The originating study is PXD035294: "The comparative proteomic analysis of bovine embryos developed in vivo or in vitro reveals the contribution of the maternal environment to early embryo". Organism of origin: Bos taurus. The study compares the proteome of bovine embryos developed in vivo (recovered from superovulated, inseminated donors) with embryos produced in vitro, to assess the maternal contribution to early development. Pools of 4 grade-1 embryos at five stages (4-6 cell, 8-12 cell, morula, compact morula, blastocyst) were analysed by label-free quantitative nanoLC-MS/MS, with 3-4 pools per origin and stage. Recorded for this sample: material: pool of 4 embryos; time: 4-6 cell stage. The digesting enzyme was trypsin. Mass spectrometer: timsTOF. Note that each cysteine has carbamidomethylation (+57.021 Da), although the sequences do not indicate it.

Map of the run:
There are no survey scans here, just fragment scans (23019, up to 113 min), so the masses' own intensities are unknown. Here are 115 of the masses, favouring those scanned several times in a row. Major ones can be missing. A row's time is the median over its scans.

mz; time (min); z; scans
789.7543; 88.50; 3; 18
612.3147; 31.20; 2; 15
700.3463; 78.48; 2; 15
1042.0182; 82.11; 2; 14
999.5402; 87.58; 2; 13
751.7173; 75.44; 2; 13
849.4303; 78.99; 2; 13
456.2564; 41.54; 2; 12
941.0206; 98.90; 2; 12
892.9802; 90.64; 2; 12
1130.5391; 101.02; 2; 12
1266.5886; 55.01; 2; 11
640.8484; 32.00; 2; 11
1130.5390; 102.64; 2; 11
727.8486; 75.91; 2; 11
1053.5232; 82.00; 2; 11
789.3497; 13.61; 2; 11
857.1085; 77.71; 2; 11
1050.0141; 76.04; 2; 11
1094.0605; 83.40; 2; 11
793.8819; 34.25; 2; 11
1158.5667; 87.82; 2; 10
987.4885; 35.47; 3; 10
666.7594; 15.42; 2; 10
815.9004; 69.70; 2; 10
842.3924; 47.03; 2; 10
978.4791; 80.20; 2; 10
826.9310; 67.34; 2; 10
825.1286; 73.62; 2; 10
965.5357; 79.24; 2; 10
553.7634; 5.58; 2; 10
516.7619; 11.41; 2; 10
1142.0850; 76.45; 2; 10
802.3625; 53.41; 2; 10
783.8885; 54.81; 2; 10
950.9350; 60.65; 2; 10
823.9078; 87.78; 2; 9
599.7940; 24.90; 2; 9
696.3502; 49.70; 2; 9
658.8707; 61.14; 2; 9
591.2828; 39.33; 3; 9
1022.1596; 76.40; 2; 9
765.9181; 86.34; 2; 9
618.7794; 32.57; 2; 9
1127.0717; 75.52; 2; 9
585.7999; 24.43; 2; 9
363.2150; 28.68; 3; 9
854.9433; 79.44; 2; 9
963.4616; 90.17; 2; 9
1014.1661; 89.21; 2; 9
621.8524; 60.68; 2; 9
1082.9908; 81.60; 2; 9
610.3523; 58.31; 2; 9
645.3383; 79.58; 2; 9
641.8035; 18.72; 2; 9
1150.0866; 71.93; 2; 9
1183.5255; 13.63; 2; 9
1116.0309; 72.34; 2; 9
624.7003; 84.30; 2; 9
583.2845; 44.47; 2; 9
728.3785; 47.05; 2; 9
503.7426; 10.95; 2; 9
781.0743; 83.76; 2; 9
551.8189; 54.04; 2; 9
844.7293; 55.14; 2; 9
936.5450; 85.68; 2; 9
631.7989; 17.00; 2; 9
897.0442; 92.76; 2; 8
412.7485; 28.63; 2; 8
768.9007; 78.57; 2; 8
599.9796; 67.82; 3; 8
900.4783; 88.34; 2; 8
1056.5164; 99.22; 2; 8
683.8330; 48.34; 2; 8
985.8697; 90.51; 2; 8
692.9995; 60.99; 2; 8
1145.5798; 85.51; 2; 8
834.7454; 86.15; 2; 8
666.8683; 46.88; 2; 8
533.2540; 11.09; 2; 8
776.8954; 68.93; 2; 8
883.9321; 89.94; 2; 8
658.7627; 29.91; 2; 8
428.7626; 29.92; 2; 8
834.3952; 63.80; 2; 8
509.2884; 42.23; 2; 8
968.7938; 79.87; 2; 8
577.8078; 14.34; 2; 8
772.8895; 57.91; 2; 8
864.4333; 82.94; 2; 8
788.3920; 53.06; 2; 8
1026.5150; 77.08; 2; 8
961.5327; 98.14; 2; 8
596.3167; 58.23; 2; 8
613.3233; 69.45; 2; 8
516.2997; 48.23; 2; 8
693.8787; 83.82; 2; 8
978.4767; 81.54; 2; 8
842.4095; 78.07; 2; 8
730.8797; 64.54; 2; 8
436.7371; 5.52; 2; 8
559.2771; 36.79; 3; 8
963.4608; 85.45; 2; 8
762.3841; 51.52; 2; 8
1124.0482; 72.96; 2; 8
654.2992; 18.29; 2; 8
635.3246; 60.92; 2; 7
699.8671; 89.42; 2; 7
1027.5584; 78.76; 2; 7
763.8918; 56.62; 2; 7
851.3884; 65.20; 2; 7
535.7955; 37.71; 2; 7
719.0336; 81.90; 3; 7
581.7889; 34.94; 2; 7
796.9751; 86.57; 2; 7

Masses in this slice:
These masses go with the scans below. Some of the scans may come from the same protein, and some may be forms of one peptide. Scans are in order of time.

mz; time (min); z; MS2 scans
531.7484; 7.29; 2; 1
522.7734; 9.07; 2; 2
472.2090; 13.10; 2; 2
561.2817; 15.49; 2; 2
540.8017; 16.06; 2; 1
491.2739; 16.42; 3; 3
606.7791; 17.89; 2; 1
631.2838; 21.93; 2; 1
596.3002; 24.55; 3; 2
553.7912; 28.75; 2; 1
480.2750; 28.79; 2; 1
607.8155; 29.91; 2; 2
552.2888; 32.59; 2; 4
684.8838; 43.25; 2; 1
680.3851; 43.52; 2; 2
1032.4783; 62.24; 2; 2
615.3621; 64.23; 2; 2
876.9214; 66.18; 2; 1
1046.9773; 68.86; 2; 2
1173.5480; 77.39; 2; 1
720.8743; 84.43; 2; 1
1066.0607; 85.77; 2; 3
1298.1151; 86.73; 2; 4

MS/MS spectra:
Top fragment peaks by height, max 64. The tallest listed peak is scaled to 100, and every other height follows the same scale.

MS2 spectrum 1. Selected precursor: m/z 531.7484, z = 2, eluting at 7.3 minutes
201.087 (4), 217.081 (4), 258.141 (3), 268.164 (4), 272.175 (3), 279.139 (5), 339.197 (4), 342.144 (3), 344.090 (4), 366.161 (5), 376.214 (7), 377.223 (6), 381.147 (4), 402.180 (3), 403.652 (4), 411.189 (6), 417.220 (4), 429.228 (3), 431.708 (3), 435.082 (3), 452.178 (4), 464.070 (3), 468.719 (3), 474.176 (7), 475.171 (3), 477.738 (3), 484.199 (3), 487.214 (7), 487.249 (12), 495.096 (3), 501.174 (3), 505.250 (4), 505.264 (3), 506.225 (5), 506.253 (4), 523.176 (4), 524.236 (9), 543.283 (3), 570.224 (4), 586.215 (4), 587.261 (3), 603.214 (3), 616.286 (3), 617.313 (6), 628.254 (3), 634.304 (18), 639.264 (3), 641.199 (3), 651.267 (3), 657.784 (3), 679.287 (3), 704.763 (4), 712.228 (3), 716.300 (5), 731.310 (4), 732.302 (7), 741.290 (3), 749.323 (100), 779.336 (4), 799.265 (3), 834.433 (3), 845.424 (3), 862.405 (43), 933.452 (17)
Marked peaks:
- 376.21: y3
- 505.26: y4
- 634.30: y5
- 749.32: y6
- 862.41: y7
- 431.71: y7++
- 933.45: y8
- 201.09: b2
- 258.14: y2-NH3
- 487.25: y4-H2O
- 616.29: y5-H2O
- 731.31: y6-H2O
- 732.30: y6-NH3
- 366.16: y6-H2O++
- 411.19: b4-H2O
Proposed peptide: EALDEETQK (99%)
From: NLR family pyrin domain containing 14 (NLRP14, A0A3Q1LRH3)

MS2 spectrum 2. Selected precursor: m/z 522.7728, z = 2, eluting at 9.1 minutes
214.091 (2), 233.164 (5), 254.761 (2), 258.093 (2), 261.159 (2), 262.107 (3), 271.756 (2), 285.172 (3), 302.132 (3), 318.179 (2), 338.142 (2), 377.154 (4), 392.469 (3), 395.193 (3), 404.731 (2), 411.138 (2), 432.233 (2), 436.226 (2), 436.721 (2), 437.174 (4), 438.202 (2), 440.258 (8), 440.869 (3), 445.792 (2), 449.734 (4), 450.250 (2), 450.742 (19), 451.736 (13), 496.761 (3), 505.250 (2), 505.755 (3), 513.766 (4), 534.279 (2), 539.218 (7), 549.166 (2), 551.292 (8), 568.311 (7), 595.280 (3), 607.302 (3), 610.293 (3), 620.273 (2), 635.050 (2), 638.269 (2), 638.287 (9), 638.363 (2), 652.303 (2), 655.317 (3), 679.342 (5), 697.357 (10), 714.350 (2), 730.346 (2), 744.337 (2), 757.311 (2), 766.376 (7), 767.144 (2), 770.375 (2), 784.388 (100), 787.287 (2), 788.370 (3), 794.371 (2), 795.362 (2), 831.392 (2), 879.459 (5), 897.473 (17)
Marked peaks:
- 440.26: y4
- 568.31: y5
- 697.36: y6
- 784.39: y7
- 897.47: y8
- 261.16: b2
- 551.29: y5-NH3
- 679.34: y6-H2O
- 766.38: y7-H2O
- 879.46: y8-H2O
- 233.16: a2
- 513.77: prec-H2O++
Proposed peptide: FLSEQHGVK (99%)
From: D-glucuronyl C5-epimerase (GLCE, O18756)

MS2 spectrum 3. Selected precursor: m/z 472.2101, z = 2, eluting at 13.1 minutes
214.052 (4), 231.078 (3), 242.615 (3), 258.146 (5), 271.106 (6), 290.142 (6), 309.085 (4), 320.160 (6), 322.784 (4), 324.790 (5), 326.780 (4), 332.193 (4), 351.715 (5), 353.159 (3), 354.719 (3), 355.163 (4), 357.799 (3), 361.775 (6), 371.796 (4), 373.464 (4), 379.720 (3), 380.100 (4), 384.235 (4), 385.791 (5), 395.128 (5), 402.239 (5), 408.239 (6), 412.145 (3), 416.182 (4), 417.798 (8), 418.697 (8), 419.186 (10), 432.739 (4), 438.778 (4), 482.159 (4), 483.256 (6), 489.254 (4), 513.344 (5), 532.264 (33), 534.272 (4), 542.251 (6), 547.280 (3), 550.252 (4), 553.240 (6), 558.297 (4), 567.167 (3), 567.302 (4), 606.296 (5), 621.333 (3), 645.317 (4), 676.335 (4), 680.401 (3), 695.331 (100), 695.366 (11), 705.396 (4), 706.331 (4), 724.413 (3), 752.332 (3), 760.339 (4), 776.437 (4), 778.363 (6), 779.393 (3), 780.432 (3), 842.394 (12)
Marked peaks:
- 290.14: y2
- 419.19: y3
- 532.26: y4
- 695.33: y5
- 231.08: b2-H2O
Proposed peptide: TM(ox)YLEDR (98%)
From: Ras-related protein Rab-6B (RAB6B, A6QR46)

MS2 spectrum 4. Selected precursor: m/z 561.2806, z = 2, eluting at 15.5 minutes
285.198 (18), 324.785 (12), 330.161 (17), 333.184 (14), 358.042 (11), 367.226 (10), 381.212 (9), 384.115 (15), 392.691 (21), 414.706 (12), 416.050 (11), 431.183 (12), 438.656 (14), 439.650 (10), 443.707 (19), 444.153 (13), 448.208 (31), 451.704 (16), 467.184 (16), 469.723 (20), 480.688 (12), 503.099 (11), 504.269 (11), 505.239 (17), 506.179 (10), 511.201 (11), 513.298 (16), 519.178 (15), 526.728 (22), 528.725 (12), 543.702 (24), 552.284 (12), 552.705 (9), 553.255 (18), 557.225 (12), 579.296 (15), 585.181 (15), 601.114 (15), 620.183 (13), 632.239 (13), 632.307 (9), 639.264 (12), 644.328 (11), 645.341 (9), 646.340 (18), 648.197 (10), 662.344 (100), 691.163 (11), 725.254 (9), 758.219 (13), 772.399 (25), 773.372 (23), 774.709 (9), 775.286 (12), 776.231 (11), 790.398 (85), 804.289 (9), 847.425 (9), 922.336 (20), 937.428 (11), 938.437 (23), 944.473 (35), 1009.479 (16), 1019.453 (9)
Marked peaks:
- 333.18: y3
- 448.21: y4
- 662.34: y6
- 790.40: y7
- 937.43: y8
- 431.18: y4-NH3
- 644.33: y6-H2O
- 772.40: y7-H2O
- 773.37: y7-NH3
- 944.47: y9-CH4SO
- 552.28: prec-H2O++
- 330.16: int TLD
Proposed peptide: IAM(ox)QTLDTGR (99%)
From: Short-chain specific acyl-CoA dehydrogenase, mitochondrial (ACADS, Q3ZBF6)

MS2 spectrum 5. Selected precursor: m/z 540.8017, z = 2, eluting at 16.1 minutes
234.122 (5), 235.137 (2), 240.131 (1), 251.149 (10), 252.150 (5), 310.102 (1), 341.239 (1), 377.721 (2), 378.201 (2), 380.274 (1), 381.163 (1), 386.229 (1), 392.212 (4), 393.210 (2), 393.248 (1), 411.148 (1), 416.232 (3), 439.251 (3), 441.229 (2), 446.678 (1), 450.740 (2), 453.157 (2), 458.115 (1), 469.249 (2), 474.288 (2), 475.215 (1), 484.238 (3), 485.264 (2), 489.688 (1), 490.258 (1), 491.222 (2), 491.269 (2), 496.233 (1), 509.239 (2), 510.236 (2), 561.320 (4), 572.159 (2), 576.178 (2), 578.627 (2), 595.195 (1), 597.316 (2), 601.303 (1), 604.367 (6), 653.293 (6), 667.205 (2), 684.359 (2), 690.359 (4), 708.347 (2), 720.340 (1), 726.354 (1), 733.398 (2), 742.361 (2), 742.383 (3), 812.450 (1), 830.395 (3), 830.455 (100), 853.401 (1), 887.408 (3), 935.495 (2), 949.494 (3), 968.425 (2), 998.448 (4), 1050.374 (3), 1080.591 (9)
Marked peaks:
- 392.21: y4
- 604.37: y6
- 733.40: y7
- 830.46: y8
- 251.15: b2
- 812.45: y8-H2O
- 949.49: y9-H2O
- 439.25: int PELV
Proposed peptide: IHPELVTGSK (90%)
From: TSC complex subunit 1 (TSC1, A0AAA9SWW0)

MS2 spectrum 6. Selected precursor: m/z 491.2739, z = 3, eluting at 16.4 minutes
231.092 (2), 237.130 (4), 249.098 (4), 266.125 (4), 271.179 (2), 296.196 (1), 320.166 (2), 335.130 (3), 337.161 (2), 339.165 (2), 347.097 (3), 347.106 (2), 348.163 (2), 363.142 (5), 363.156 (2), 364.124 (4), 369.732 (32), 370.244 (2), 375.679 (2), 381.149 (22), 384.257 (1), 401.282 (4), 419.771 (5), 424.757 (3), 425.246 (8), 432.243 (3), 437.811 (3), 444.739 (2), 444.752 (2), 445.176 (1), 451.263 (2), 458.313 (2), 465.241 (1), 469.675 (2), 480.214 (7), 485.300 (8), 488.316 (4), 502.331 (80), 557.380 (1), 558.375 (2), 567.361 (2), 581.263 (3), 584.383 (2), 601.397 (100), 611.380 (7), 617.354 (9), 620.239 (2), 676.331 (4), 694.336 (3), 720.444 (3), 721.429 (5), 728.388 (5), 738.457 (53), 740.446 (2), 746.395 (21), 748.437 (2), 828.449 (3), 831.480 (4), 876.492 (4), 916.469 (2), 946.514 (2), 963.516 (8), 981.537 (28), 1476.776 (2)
Marked peaks: nothing assigned
Proposed peptide: no reliable match

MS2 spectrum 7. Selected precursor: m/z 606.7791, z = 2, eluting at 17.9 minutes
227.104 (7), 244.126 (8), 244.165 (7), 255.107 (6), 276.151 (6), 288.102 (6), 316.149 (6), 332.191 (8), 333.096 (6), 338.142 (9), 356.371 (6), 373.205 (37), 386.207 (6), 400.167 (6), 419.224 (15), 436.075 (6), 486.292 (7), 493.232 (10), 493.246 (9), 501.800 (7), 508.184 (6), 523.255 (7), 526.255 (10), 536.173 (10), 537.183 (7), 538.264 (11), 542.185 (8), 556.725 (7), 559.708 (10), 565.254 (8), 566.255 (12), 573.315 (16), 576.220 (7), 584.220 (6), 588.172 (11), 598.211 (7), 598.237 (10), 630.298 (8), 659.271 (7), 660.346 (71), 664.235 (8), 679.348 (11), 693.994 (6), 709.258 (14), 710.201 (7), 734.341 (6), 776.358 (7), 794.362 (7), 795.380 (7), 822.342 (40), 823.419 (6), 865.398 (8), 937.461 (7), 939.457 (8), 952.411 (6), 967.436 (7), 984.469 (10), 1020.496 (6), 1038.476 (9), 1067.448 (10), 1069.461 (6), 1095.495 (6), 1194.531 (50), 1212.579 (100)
Marked peaks:
- 276.15: y2
- 373.21: y3
- 486.29: y4
- 573.32: y5
- 660.35: y6
- 823.42: y7
- 937.46: y8
- 1020.50: y9-CH4SO
- 1067.45: y9-NH3
- 536.17: b4-NH3
- 709.26: b6-H2O
- 822.34: b7-H2O
Proposed peptide: QM(ox)NYSSLPEK (99%)
From: Ras-related protein Rap-2c (RAP2C, Q08DI5)

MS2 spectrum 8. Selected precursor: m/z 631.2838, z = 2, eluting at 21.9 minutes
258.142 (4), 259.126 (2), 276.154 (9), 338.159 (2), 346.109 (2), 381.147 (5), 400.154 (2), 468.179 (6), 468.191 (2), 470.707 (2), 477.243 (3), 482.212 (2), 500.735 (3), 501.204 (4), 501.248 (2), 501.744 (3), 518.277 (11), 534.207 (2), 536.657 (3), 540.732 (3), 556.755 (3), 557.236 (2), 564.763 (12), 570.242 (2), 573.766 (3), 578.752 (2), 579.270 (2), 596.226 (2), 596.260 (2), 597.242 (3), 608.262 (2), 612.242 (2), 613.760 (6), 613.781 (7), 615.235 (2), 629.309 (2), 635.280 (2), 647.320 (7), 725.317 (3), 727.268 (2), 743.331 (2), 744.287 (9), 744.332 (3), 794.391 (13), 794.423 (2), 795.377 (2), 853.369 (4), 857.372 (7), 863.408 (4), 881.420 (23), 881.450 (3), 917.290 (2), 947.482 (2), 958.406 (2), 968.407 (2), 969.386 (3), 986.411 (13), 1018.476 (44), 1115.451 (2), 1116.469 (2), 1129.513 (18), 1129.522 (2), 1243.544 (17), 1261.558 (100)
Marked peaks:
- 276.15: y2
- 518.28: y4
- 647.32: y5
- 794.39: y6
- 881.42: y7
- 1018.48: y8
- 573.77: y9++
- 381.15: b3
- 468.18: b4
- 744.29: b6
- 857.37: b7
- 986.41: b8
- 1115.45: b9
- 258.14: y2-H2O
- 259.13: y2-NH3
- 501.25: y4-NH3
- 629.31: y5-H2O
- 863.41: y7-H2O
- 500.74: y8-H2O++
- 1129.51: y9-NH3
- 564.76: y9-H2O++
- 597.24: b5-H2O
- 727.27: b6-NH3
- 968.41: b8-H2O
- 969.39: b8-NH3
- 1261.56: prec
- 501.20: int HSFE
Proposed peptide: DQHSFELEEK (99%)
From: Atlastin GTPase 3 (ATL3, A0AAA9TZB6)

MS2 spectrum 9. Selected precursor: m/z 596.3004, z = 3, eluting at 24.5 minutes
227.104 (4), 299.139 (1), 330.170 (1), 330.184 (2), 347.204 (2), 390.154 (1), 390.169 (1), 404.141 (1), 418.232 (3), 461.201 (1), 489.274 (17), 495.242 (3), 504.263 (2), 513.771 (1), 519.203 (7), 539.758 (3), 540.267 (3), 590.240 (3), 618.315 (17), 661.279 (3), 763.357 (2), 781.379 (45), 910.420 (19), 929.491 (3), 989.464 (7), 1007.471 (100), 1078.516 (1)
Marked peaks: nothing assigned
Proposed peptide: none found
A peptide near this m/z would explain some peaks: LAPEYEAAATR (2+), giving y3 347.20, y5 489.27, y7 781.38, y8 910.42, y10 1078.52

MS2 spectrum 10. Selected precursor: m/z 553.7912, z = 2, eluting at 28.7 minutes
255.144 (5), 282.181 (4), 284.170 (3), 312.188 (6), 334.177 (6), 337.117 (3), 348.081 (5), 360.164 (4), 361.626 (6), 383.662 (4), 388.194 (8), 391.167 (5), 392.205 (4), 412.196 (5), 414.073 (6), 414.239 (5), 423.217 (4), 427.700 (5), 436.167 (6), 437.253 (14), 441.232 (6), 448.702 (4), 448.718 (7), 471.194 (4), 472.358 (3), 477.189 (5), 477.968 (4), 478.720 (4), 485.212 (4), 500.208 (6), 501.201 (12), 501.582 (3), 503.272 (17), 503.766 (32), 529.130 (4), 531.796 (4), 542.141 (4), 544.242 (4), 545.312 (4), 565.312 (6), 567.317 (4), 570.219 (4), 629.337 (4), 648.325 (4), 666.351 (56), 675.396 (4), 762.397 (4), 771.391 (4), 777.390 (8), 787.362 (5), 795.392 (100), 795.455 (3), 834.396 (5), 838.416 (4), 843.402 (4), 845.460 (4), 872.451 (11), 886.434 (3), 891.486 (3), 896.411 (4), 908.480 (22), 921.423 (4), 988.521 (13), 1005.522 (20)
Marked peaks:
- 437.25: y3
- 565.31: y4
- 666.35: y5
- 795.39: y6
- 908.48: y7
- 1005.52: y8
- 503.27: y8++
- 312.19: b3
- 441.23: b4
- 777.39: y6-H2O
- 988.52: y8-NH3
- 423.22: b4-H2O
Proposed peptide: TPLETQYVR (99%)
From: Lactadherin (MFGE8, Q95114)

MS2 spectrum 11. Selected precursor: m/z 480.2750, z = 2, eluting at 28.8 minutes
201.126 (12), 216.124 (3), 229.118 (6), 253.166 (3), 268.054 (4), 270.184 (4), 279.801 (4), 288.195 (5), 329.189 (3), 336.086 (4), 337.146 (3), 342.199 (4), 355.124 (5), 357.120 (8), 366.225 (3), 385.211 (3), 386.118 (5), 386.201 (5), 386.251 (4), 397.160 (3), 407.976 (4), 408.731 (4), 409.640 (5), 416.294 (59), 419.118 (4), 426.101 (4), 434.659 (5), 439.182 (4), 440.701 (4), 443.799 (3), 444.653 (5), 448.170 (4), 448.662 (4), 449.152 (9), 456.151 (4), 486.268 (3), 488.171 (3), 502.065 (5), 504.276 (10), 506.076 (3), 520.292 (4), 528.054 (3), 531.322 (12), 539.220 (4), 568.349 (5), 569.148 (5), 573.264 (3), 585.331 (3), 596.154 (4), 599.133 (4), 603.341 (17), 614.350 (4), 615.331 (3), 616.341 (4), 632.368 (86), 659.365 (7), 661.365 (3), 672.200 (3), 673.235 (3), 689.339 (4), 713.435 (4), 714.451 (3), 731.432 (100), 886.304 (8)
Marked peaks:
- 416.29: y3
- 531.32: y4
- 632.37: y5
- 731.43: y6
- 366.23: y6++
- 229.12: b2
- 614.35: y5-H2O
- 615.33: y5-NH3
- 713.44: y6-H2O
- 201.13: a2
- 486.27: int TDLR
Proposed peptide: DLVTDLRK (95%)
From: D-glucuronyl C5-epimerase (GLCE, O18756)

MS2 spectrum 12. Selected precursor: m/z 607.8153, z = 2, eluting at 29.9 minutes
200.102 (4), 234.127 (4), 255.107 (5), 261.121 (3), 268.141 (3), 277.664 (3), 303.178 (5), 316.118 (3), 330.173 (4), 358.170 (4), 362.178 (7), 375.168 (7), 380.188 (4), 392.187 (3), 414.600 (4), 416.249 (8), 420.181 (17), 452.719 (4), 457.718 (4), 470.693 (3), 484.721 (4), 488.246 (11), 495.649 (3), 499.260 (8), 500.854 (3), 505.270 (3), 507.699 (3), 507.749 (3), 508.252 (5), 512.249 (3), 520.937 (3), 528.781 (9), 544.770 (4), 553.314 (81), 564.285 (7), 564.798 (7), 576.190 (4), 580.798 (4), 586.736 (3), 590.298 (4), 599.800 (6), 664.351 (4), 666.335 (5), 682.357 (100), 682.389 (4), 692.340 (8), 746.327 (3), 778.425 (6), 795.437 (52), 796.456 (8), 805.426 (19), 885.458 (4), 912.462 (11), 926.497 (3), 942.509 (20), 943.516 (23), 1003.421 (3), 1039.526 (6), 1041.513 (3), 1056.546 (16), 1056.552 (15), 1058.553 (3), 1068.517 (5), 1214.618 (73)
Marked peaks:
- 303.18: y2
- 553.31: y4
- 682.36: y5
- 795.44: y6
- 942.51: y7
- 1056.55: y8
- 528.78: y8++
- 420.18: b4
- 912.46: b8
- 664.35: y5-H2O
- 778.43: y6-NH3
- 1039.53: y8-NH3
- 255.11: b3-H2O
- 512.25: b9-NH3++
- 1214.62: prec
- 362.18: int IEH-H2O
- 380.19: int IEH
- 943.52: y7 isotope
Proposed peptide: SANFIEHLQR (99%)
From: E3 ubiquitin-protein ligase RNF114 (RNF114, Q4U5R4)

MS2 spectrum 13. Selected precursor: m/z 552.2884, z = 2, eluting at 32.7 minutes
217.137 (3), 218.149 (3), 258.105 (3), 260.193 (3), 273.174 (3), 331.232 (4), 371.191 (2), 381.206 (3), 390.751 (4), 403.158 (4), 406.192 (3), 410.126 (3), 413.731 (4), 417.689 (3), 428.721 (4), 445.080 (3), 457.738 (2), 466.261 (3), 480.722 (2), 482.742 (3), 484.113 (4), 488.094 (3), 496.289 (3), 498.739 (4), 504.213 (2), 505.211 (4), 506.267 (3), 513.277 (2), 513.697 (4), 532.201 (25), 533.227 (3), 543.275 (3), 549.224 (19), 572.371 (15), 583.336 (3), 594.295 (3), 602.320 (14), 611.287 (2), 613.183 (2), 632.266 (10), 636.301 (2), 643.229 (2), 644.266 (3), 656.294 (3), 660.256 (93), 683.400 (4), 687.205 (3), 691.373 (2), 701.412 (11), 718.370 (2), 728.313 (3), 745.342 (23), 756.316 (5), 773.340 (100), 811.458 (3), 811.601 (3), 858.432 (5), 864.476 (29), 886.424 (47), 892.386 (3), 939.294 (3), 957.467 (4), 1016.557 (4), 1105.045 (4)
Marked peaks: nothing assigned
Proposed peptide: not identified

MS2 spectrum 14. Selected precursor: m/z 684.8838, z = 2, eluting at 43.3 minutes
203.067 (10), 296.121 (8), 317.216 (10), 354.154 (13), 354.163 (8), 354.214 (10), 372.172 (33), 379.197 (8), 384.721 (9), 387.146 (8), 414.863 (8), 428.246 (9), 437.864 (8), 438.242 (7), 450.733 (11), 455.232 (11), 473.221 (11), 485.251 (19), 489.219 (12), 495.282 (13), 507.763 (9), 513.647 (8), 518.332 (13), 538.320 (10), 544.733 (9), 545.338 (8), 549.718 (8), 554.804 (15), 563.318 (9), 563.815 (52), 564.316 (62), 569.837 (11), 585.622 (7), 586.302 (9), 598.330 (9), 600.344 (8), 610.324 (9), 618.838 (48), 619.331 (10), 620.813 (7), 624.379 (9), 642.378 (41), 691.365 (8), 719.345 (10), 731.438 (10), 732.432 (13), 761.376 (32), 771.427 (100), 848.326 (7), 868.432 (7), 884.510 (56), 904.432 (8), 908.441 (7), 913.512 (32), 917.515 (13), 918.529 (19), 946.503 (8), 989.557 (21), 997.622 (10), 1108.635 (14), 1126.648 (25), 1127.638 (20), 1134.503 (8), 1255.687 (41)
Marked peaks:
- 545.34: y4
- 642.38: y5
- 771.43: y6
- 884.51: y7
- 997.62: y8
- 1126.65: y9
- 563.82: y9++
- 1255.69: y10
- 372.17: b3
- 485.25: b4
- 598.33: b5
- 624.38: y5-H2O
- 1108.64: y9-H2O
- 619.33: y10-H2O++
- 354.16: b3-H2O
- 538.32: b9-H2O++
- 564.32: y9++ isotope
Proposed peptide: IEEIIEPLREK (99%)
From: UDP-glucuronic acid decarboxylase 1 (UXS1, E1BMI4)

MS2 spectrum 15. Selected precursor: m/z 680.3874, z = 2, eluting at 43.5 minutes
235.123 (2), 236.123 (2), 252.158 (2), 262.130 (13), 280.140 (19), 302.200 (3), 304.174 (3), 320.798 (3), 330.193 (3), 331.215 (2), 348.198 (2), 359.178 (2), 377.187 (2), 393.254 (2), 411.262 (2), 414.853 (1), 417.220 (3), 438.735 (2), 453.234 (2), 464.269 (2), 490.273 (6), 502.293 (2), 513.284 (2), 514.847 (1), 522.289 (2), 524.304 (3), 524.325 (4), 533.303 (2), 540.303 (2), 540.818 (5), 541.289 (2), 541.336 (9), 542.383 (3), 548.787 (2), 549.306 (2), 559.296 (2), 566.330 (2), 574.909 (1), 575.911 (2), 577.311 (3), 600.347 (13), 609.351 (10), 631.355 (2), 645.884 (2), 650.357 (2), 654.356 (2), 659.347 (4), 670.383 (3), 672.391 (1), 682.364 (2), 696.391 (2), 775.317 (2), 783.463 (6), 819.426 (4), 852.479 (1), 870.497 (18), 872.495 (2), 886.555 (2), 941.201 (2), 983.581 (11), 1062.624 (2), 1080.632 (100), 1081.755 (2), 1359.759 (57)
Marked peaks:
- 541.34: y5
- 670.38: y6
- 783.46: y7
- 870.50: y8
- 983.58: y9
- 1080.63: y10
- 540.82: y10++
- 609.35: y11++
- 280.14: b3
- 377.19: b4
- 490.27: b5
- 577.31: b6
- 819.43: b8
- 524.33: y5-NH3
- 852.48: y8-H2O
- 1062.62: y10-H2O
- 600.35: y11-H2O++
- 262.13: b3-H2O
- 359.18: b4-H2O
- 559.30: b6-H2O
- 672.39: b7-H2O
- 549.31: a6
- 1359.76: prec
- 348.20: int HPL
Proposed peptide: AAHPLSIEPIGVR (99%)
From: ferroxidase (CP, A0A3Q1NJB1)

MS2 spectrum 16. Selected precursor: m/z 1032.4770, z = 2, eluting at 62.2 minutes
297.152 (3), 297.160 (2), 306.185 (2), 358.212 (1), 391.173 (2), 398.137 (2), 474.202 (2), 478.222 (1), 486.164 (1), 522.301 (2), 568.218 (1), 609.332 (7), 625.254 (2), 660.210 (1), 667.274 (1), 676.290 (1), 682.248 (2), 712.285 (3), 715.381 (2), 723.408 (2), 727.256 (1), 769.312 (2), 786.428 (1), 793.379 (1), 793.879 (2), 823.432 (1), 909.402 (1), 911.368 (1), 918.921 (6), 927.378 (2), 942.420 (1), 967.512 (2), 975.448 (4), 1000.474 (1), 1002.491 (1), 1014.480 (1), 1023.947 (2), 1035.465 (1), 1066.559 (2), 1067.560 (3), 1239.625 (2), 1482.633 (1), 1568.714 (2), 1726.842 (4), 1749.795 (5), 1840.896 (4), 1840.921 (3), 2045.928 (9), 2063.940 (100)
Marked peaks:
- 522.30: y4
- 609.33: y5
- 1066.56: y10
- 793.88: y16++
- 1749.80: y17
- 918.92: y18++
- 975.45: y19++
- 478.22: b4
- 625.25: b5
- 712.29: b6
- 769.31: b7
- 927.38: b9
- 358.21: y3-NH3
- 1568.71: y16-H2O
- 297.15: b3-H2O
- 1035.47: b11-CH4SO
- 1000.47: prec-CH4SO++
- 1023.95: prec-NH3++
- 2063.94: prec
- 398.14: int SYM(ox)
- 1067.56: y10 isotope
Proposed peptide: NISYM(ox)SGGTATGDAISFTVR (99%)
From: Cochlin (COCH, Q5EA64)

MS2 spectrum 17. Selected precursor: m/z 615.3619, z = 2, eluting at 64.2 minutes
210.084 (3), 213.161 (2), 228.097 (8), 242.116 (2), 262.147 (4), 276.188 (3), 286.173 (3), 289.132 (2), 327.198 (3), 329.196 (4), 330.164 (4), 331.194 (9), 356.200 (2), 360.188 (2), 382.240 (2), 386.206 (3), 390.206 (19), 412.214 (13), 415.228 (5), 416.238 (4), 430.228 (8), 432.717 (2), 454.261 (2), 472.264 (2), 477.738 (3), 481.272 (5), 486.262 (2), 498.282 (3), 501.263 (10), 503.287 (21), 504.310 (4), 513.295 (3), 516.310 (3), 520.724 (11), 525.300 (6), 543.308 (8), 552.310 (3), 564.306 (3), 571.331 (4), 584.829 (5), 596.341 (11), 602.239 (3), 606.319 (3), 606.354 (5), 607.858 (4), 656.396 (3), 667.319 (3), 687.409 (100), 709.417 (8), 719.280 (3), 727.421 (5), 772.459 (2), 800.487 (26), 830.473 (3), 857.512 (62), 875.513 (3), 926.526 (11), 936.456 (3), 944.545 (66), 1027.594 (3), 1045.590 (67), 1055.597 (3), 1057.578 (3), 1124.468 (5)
Marked peaks:
- 262.15: y2
- 390.21: y3
- 503.29: y4
- 687.41: y6
- 800.49: y7
- 857.51: y8
- 944.55: y9
- 1045.59: y10
- 286.17: b3
- 430.23: b5
- 543.31: b6
- 727.42: b8
- 1055.60: b11
- 486.26: y4-NH3
- 926.53: y9-H2O
- 1027.59: y10-H2O
- 571.33: y11-NH3++
- 412.21: b5-H2O
- 525.30: b6-H2O
- 596.34: b7-H2O
- 709.42: b8-H2O
- 606.35: prec-H2O++
Proposed peptide: ALTSGLALLQSR (99%)
From: Dolichyl-diphosphooligosaccharide--protein glycosyltransferase subunit 1 (RPN1, A0AAA9TFB6)

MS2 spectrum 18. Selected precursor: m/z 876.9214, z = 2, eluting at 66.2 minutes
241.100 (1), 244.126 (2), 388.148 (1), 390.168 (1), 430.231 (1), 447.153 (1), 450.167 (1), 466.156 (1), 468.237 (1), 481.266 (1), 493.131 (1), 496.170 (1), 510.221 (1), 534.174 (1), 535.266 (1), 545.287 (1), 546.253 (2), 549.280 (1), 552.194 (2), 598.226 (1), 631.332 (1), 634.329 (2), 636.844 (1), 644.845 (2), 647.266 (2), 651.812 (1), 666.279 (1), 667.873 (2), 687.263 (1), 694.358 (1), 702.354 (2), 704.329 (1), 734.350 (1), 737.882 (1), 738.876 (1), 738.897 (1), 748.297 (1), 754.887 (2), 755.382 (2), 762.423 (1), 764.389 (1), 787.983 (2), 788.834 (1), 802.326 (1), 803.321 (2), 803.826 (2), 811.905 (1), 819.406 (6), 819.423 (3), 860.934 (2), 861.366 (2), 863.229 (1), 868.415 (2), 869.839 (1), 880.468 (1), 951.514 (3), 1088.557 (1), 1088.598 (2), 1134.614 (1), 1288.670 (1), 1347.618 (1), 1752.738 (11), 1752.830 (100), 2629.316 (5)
Marked peaks:
- 535.27: y5
- 634.33: y6
- 880.47: y8
- 951.51: y9
- 1088.56: y10
- 1288.67: y12
- 644.85: y12++
- 702.35: y13++
- 737.88: y14++
- 819.41: y15++
- 552.19: b5
- 802.33: b7
- 1347.62: b12
- 764.39: y7-NH3
- 447.15: b4-H2O
- 534.17: b5-H2O
- 647.27: b6-H2O
- 868.42: prec-NH3++
- 1752.83: prec
Proposed peptide: DYADSIHAVFVETSAK (99%)
From: RAB22A, member RAS oncogene family (RAB22A, F1MHP4)

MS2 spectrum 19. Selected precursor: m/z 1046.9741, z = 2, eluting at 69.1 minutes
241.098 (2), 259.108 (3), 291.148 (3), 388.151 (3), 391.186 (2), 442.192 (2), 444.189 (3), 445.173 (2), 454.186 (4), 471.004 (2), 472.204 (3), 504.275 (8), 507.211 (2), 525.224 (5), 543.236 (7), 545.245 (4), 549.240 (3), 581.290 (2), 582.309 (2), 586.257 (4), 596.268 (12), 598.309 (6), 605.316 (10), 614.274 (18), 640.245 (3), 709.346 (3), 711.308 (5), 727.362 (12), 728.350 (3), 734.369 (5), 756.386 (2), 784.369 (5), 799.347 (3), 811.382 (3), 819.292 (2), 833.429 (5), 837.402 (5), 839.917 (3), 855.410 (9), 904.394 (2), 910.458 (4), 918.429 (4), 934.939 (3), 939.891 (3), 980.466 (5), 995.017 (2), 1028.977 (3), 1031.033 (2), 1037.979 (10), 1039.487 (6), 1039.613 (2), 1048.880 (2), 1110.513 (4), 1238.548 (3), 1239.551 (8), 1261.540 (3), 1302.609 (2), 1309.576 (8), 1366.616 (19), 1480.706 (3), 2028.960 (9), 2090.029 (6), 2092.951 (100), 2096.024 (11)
Marked peaks:
- 391.19: y3
- 504.28: y4
- 605.32: y5
- 734.37: y6
- 833.43: y7
- 980.47: y8
- 1238.55: y10
- 1309.58: y11
- 1366.62: y12
- 811.38: y15++
- 918.43: y17++
- 472.20: b4
- 543.24: b5
- 614.27: b6
- 727.36: b7
- 784.37: b8
- 855.41: b9
- 1302.61: y12-CH4SO
- 454.19: b4-H2O
- 525.22: b5-H2O
- 596.27: b6-H2O
- 709.35: b7-H2O
- 837.40: b9-H2O
- 756.39: a8
- 1037.98: prec-H2O++
- 2092.95: prec
Proposed peptide: EQVDAALGAEEM(ox)VETLTDR (90%)
From: Dynactin subunit 1 (DCTN1, A0A3Q1LJA4)

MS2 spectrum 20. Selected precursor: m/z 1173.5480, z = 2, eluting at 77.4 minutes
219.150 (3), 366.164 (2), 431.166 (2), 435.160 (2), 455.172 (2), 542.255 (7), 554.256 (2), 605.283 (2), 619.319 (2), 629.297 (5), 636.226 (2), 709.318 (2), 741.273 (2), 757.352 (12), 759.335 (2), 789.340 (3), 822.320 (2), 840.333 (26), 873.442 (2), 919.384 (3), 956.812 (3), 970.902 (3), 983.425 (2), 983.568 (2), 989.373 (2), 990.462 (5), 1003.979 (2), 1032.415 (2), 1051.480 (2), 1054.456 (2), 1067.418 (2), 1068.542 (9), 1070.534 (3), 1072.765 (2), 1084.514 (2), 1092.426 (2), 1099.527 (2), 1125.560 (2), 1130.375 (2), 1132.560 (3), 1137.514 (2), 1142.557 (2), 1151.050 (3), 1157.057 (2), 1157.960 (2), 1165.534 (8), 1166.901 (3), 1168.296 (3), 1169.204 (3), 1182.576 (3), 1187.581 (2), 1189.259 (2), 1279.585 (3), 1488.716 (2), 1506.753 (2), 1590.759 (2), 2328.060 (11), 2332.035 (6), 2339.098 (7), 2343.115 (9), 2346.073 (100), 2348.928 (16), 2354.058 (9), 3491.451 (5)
Marked peaks:
- 542.26: y4
- 629.30: y5
- 757.35: y7
- 1068.54: y10
- 1182.58: y11
- 1506.75: y14
- 840.33: b7
- 1165.53: y11-NH3
- 1488.72: y14-H2O
- 822.32: b7-H2O
- 919.38: b8-H2O
- 219.15: a2
- 2346.07: prec
Proposed peptide: FVEDSFDPNINPTIGASFM(ox)TK (90%)
From: RAB22A, member RAS oncogene family (RAB22A, F1MHP4)

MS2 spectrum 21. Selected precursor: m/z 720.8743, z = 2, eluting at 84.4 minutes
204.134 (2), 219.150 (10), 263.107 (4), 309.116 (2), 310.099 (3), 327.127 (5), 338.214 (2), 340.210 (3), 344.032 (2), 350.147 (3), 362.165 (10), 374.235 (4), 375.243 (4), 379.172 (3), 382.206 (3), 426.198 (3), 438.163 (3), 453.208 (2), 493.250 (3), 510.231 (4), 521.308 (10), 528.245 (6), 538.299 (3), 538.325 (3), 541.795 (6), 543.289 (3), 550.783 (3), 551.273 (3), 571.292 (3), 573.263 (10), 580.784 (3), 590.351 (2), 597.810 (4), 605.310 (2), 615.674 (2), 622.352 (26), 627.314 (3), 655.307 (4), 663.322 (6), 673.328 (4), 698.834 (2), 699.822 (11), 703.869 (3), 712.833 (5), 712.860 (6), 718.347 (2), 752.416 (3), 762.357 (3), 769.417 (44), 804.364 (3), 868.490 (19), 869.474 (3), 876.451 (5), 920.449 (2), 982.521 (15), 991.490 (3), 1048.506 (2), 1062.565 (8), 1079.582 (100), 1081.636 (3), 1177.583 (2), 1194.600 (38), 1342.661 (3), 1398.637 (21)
Marked peaks:
- 204.13: y2
- 374.24: y4
- 521.31: y5
- 622.35: y6
- 769.42: y7
- 868.49: y8
- 982.52: y9
- 1079.58: y10
- 1194.60: y11
- 597.81: y11++
- 362.17: b3
- 573.26: b5
- 920.45: b8
- 1062.57: y10-NH3
- 1177.58: y11-NH3
- 655.31: b6-NH3
- 219.15: a2
- 327.13: int DPN
- 426.20: int DPNV
- 453.21: int FTFG
Proposed peptide: VFDPNVFTFGLGK (99%)
From: Crystallin beta-gamma domain containing 1 (CRYBG1, A0A3Q1MCW7)

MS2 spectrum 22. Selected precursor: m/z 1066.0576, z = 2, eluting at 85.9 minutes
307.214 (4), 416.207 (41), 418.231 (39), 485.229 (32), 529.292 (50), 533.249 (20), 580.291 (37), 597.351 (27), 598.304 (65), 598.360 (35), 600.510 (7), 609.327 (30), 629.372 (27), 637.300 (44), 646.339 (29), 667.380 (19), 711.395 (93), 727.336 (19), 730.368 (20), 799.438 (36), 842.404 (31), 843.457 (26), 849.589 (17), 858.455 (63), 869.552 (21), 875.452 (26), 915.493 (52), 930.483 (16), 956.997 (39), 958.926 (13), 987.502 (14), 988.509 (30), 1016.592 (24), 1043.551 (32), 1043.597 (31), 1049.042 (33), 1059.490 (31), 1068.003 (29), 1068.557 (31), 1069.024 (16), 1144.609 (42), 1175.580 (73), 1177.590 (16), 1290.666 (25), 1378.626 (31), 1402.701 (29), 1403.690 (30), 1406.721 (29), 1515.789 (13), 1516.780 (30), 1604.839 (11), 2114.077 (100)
Marked peaks:
- 418.23: y4
- 533.25: y5
- 646.34: y6
- 987.50: y9
- 1175.58: y11
- 1402.70: y13
- 1515.79: y14
- 858.46: y16++
- 416.21: b4
- 529.29: b5
- 843.46: b8
- 1043.55: b10
- 1144.61: b11
- 711.40: b7-H2O
Proposed peptide: SQSLLSLNLSTNNLLDDGVK (99%)
From: NLR family pyrin domain containing 14 (NLRP14, A0A3Q1LRH3)

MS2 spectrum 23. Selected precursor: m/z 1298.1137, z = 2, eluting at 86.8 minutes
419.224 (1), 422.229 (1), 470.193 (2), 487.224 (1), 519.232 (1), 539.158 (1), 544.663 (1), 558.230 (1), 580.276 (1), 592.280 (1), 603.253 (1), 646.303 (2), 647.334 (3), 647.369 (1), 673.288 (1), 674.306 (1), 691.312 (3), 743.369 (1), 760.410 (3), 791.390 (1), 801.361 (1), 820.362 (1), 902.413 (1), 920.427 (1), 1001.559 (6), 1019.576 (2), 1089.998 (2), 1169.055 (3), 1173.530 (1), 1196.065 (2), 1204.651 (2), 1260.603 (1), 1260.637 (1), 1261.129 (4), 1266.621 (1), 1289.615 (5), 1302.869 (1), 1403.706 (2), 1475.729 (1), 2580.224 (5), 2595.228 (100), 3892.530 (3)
Marked peaks:
- 419.22: y4
- 647.33: y6
- 760.41: y7
- 1001.56: y9
- 1403.71: y12
- 519.23: b4
- 691.31: b6
- 920.43: b8
- 603.25: b5-NH3
- 801.36: b7-H2O
- 902.41: b8-H2O
- 1289.62: prec-NH3++
- 2595.23: prec
Proposed peptide: FNAWTAQTNSASEWLQIDLGSQK (90%)
From: Lactadherin (MFGE8, Q95114)

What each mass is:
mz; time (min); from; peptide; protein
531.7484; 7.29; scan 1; EALDEETQK; NLRP14
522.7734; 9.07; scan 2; FLSEQHGVK; GLCE
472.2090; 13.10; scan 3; TM(ox)YLEDR; RAB6B
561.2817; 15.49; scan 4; IAM(ox)QTLDTGR; ACADS
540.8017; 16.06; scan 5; IHPELVTGSK; TSC1
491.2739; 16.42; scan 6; unassigned; -
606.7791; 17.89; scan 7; QM(ox)NYSSLPEK; RAP2C
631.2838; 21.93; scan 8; DQHSFELEEK; ATL3
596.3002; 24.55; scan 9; unassigned; -
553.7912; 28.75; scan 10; TPLETQYVR; MFGE8
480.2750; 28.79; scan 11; DLVTDLRK; GLCE
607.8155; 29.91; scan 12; SANFIEHLQR; RNF114
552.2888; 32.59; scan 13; unassigned; -
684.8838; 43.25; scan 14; IEEIIEPLREK; UXS1
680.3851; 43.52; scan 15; AAHPLSIEPIGVR; ferroxidase (A0A3Q1NJB1)
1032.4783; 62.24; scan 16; NISYM(ox)SGGTATGDAISFTVR; COCH
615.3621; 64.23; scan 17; ALTSGLALLQSR; RPN1
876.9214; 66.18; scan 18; DYADSIHAVFVETSAK; RAB22A
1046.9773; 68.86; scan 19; EQVDAALGAEEM(ox)VETLTDR; DCTN1
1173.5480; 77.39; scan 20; FVEDSFDPNINPTIGASFM(ox)TK; RAB22A
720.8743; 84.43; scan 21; VFDPNVFTFGLGK; CRYBG1
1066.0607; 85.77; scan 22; SQSLLSLNLSTNNLLDDGVK; NLRP14
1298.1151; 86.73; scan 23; FNAWTAQTNSASEWLQIDLGSQK; MFGE8

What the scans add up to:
- Scans 1 and 22: 2 peptides of NLR family pyrin domain containing 14 (NLRP14, A0A3Q1LRH3). These scans cover residues 788-807 and 1056-1064 of its 1096 residues.
- Scans 2 and 11: 2 peptides of D-glucuronyl C5-epimerase (GLCE, O18756). These scans cover residues 353-360 and 479-487 of its 617 residues.
- Scans 10 and 23: 2 peptides of Lactadherin (MFGE8, Q95114). These scans cover residues 238-246 and 315-337 of its 427 residues.
- Scans 18 and 20: 2 peptides of RAB22A, member RAS oncogene family (RAB22A, F1MHP4). These scans cover residues 25-45 and 135-150 of its 194 residues.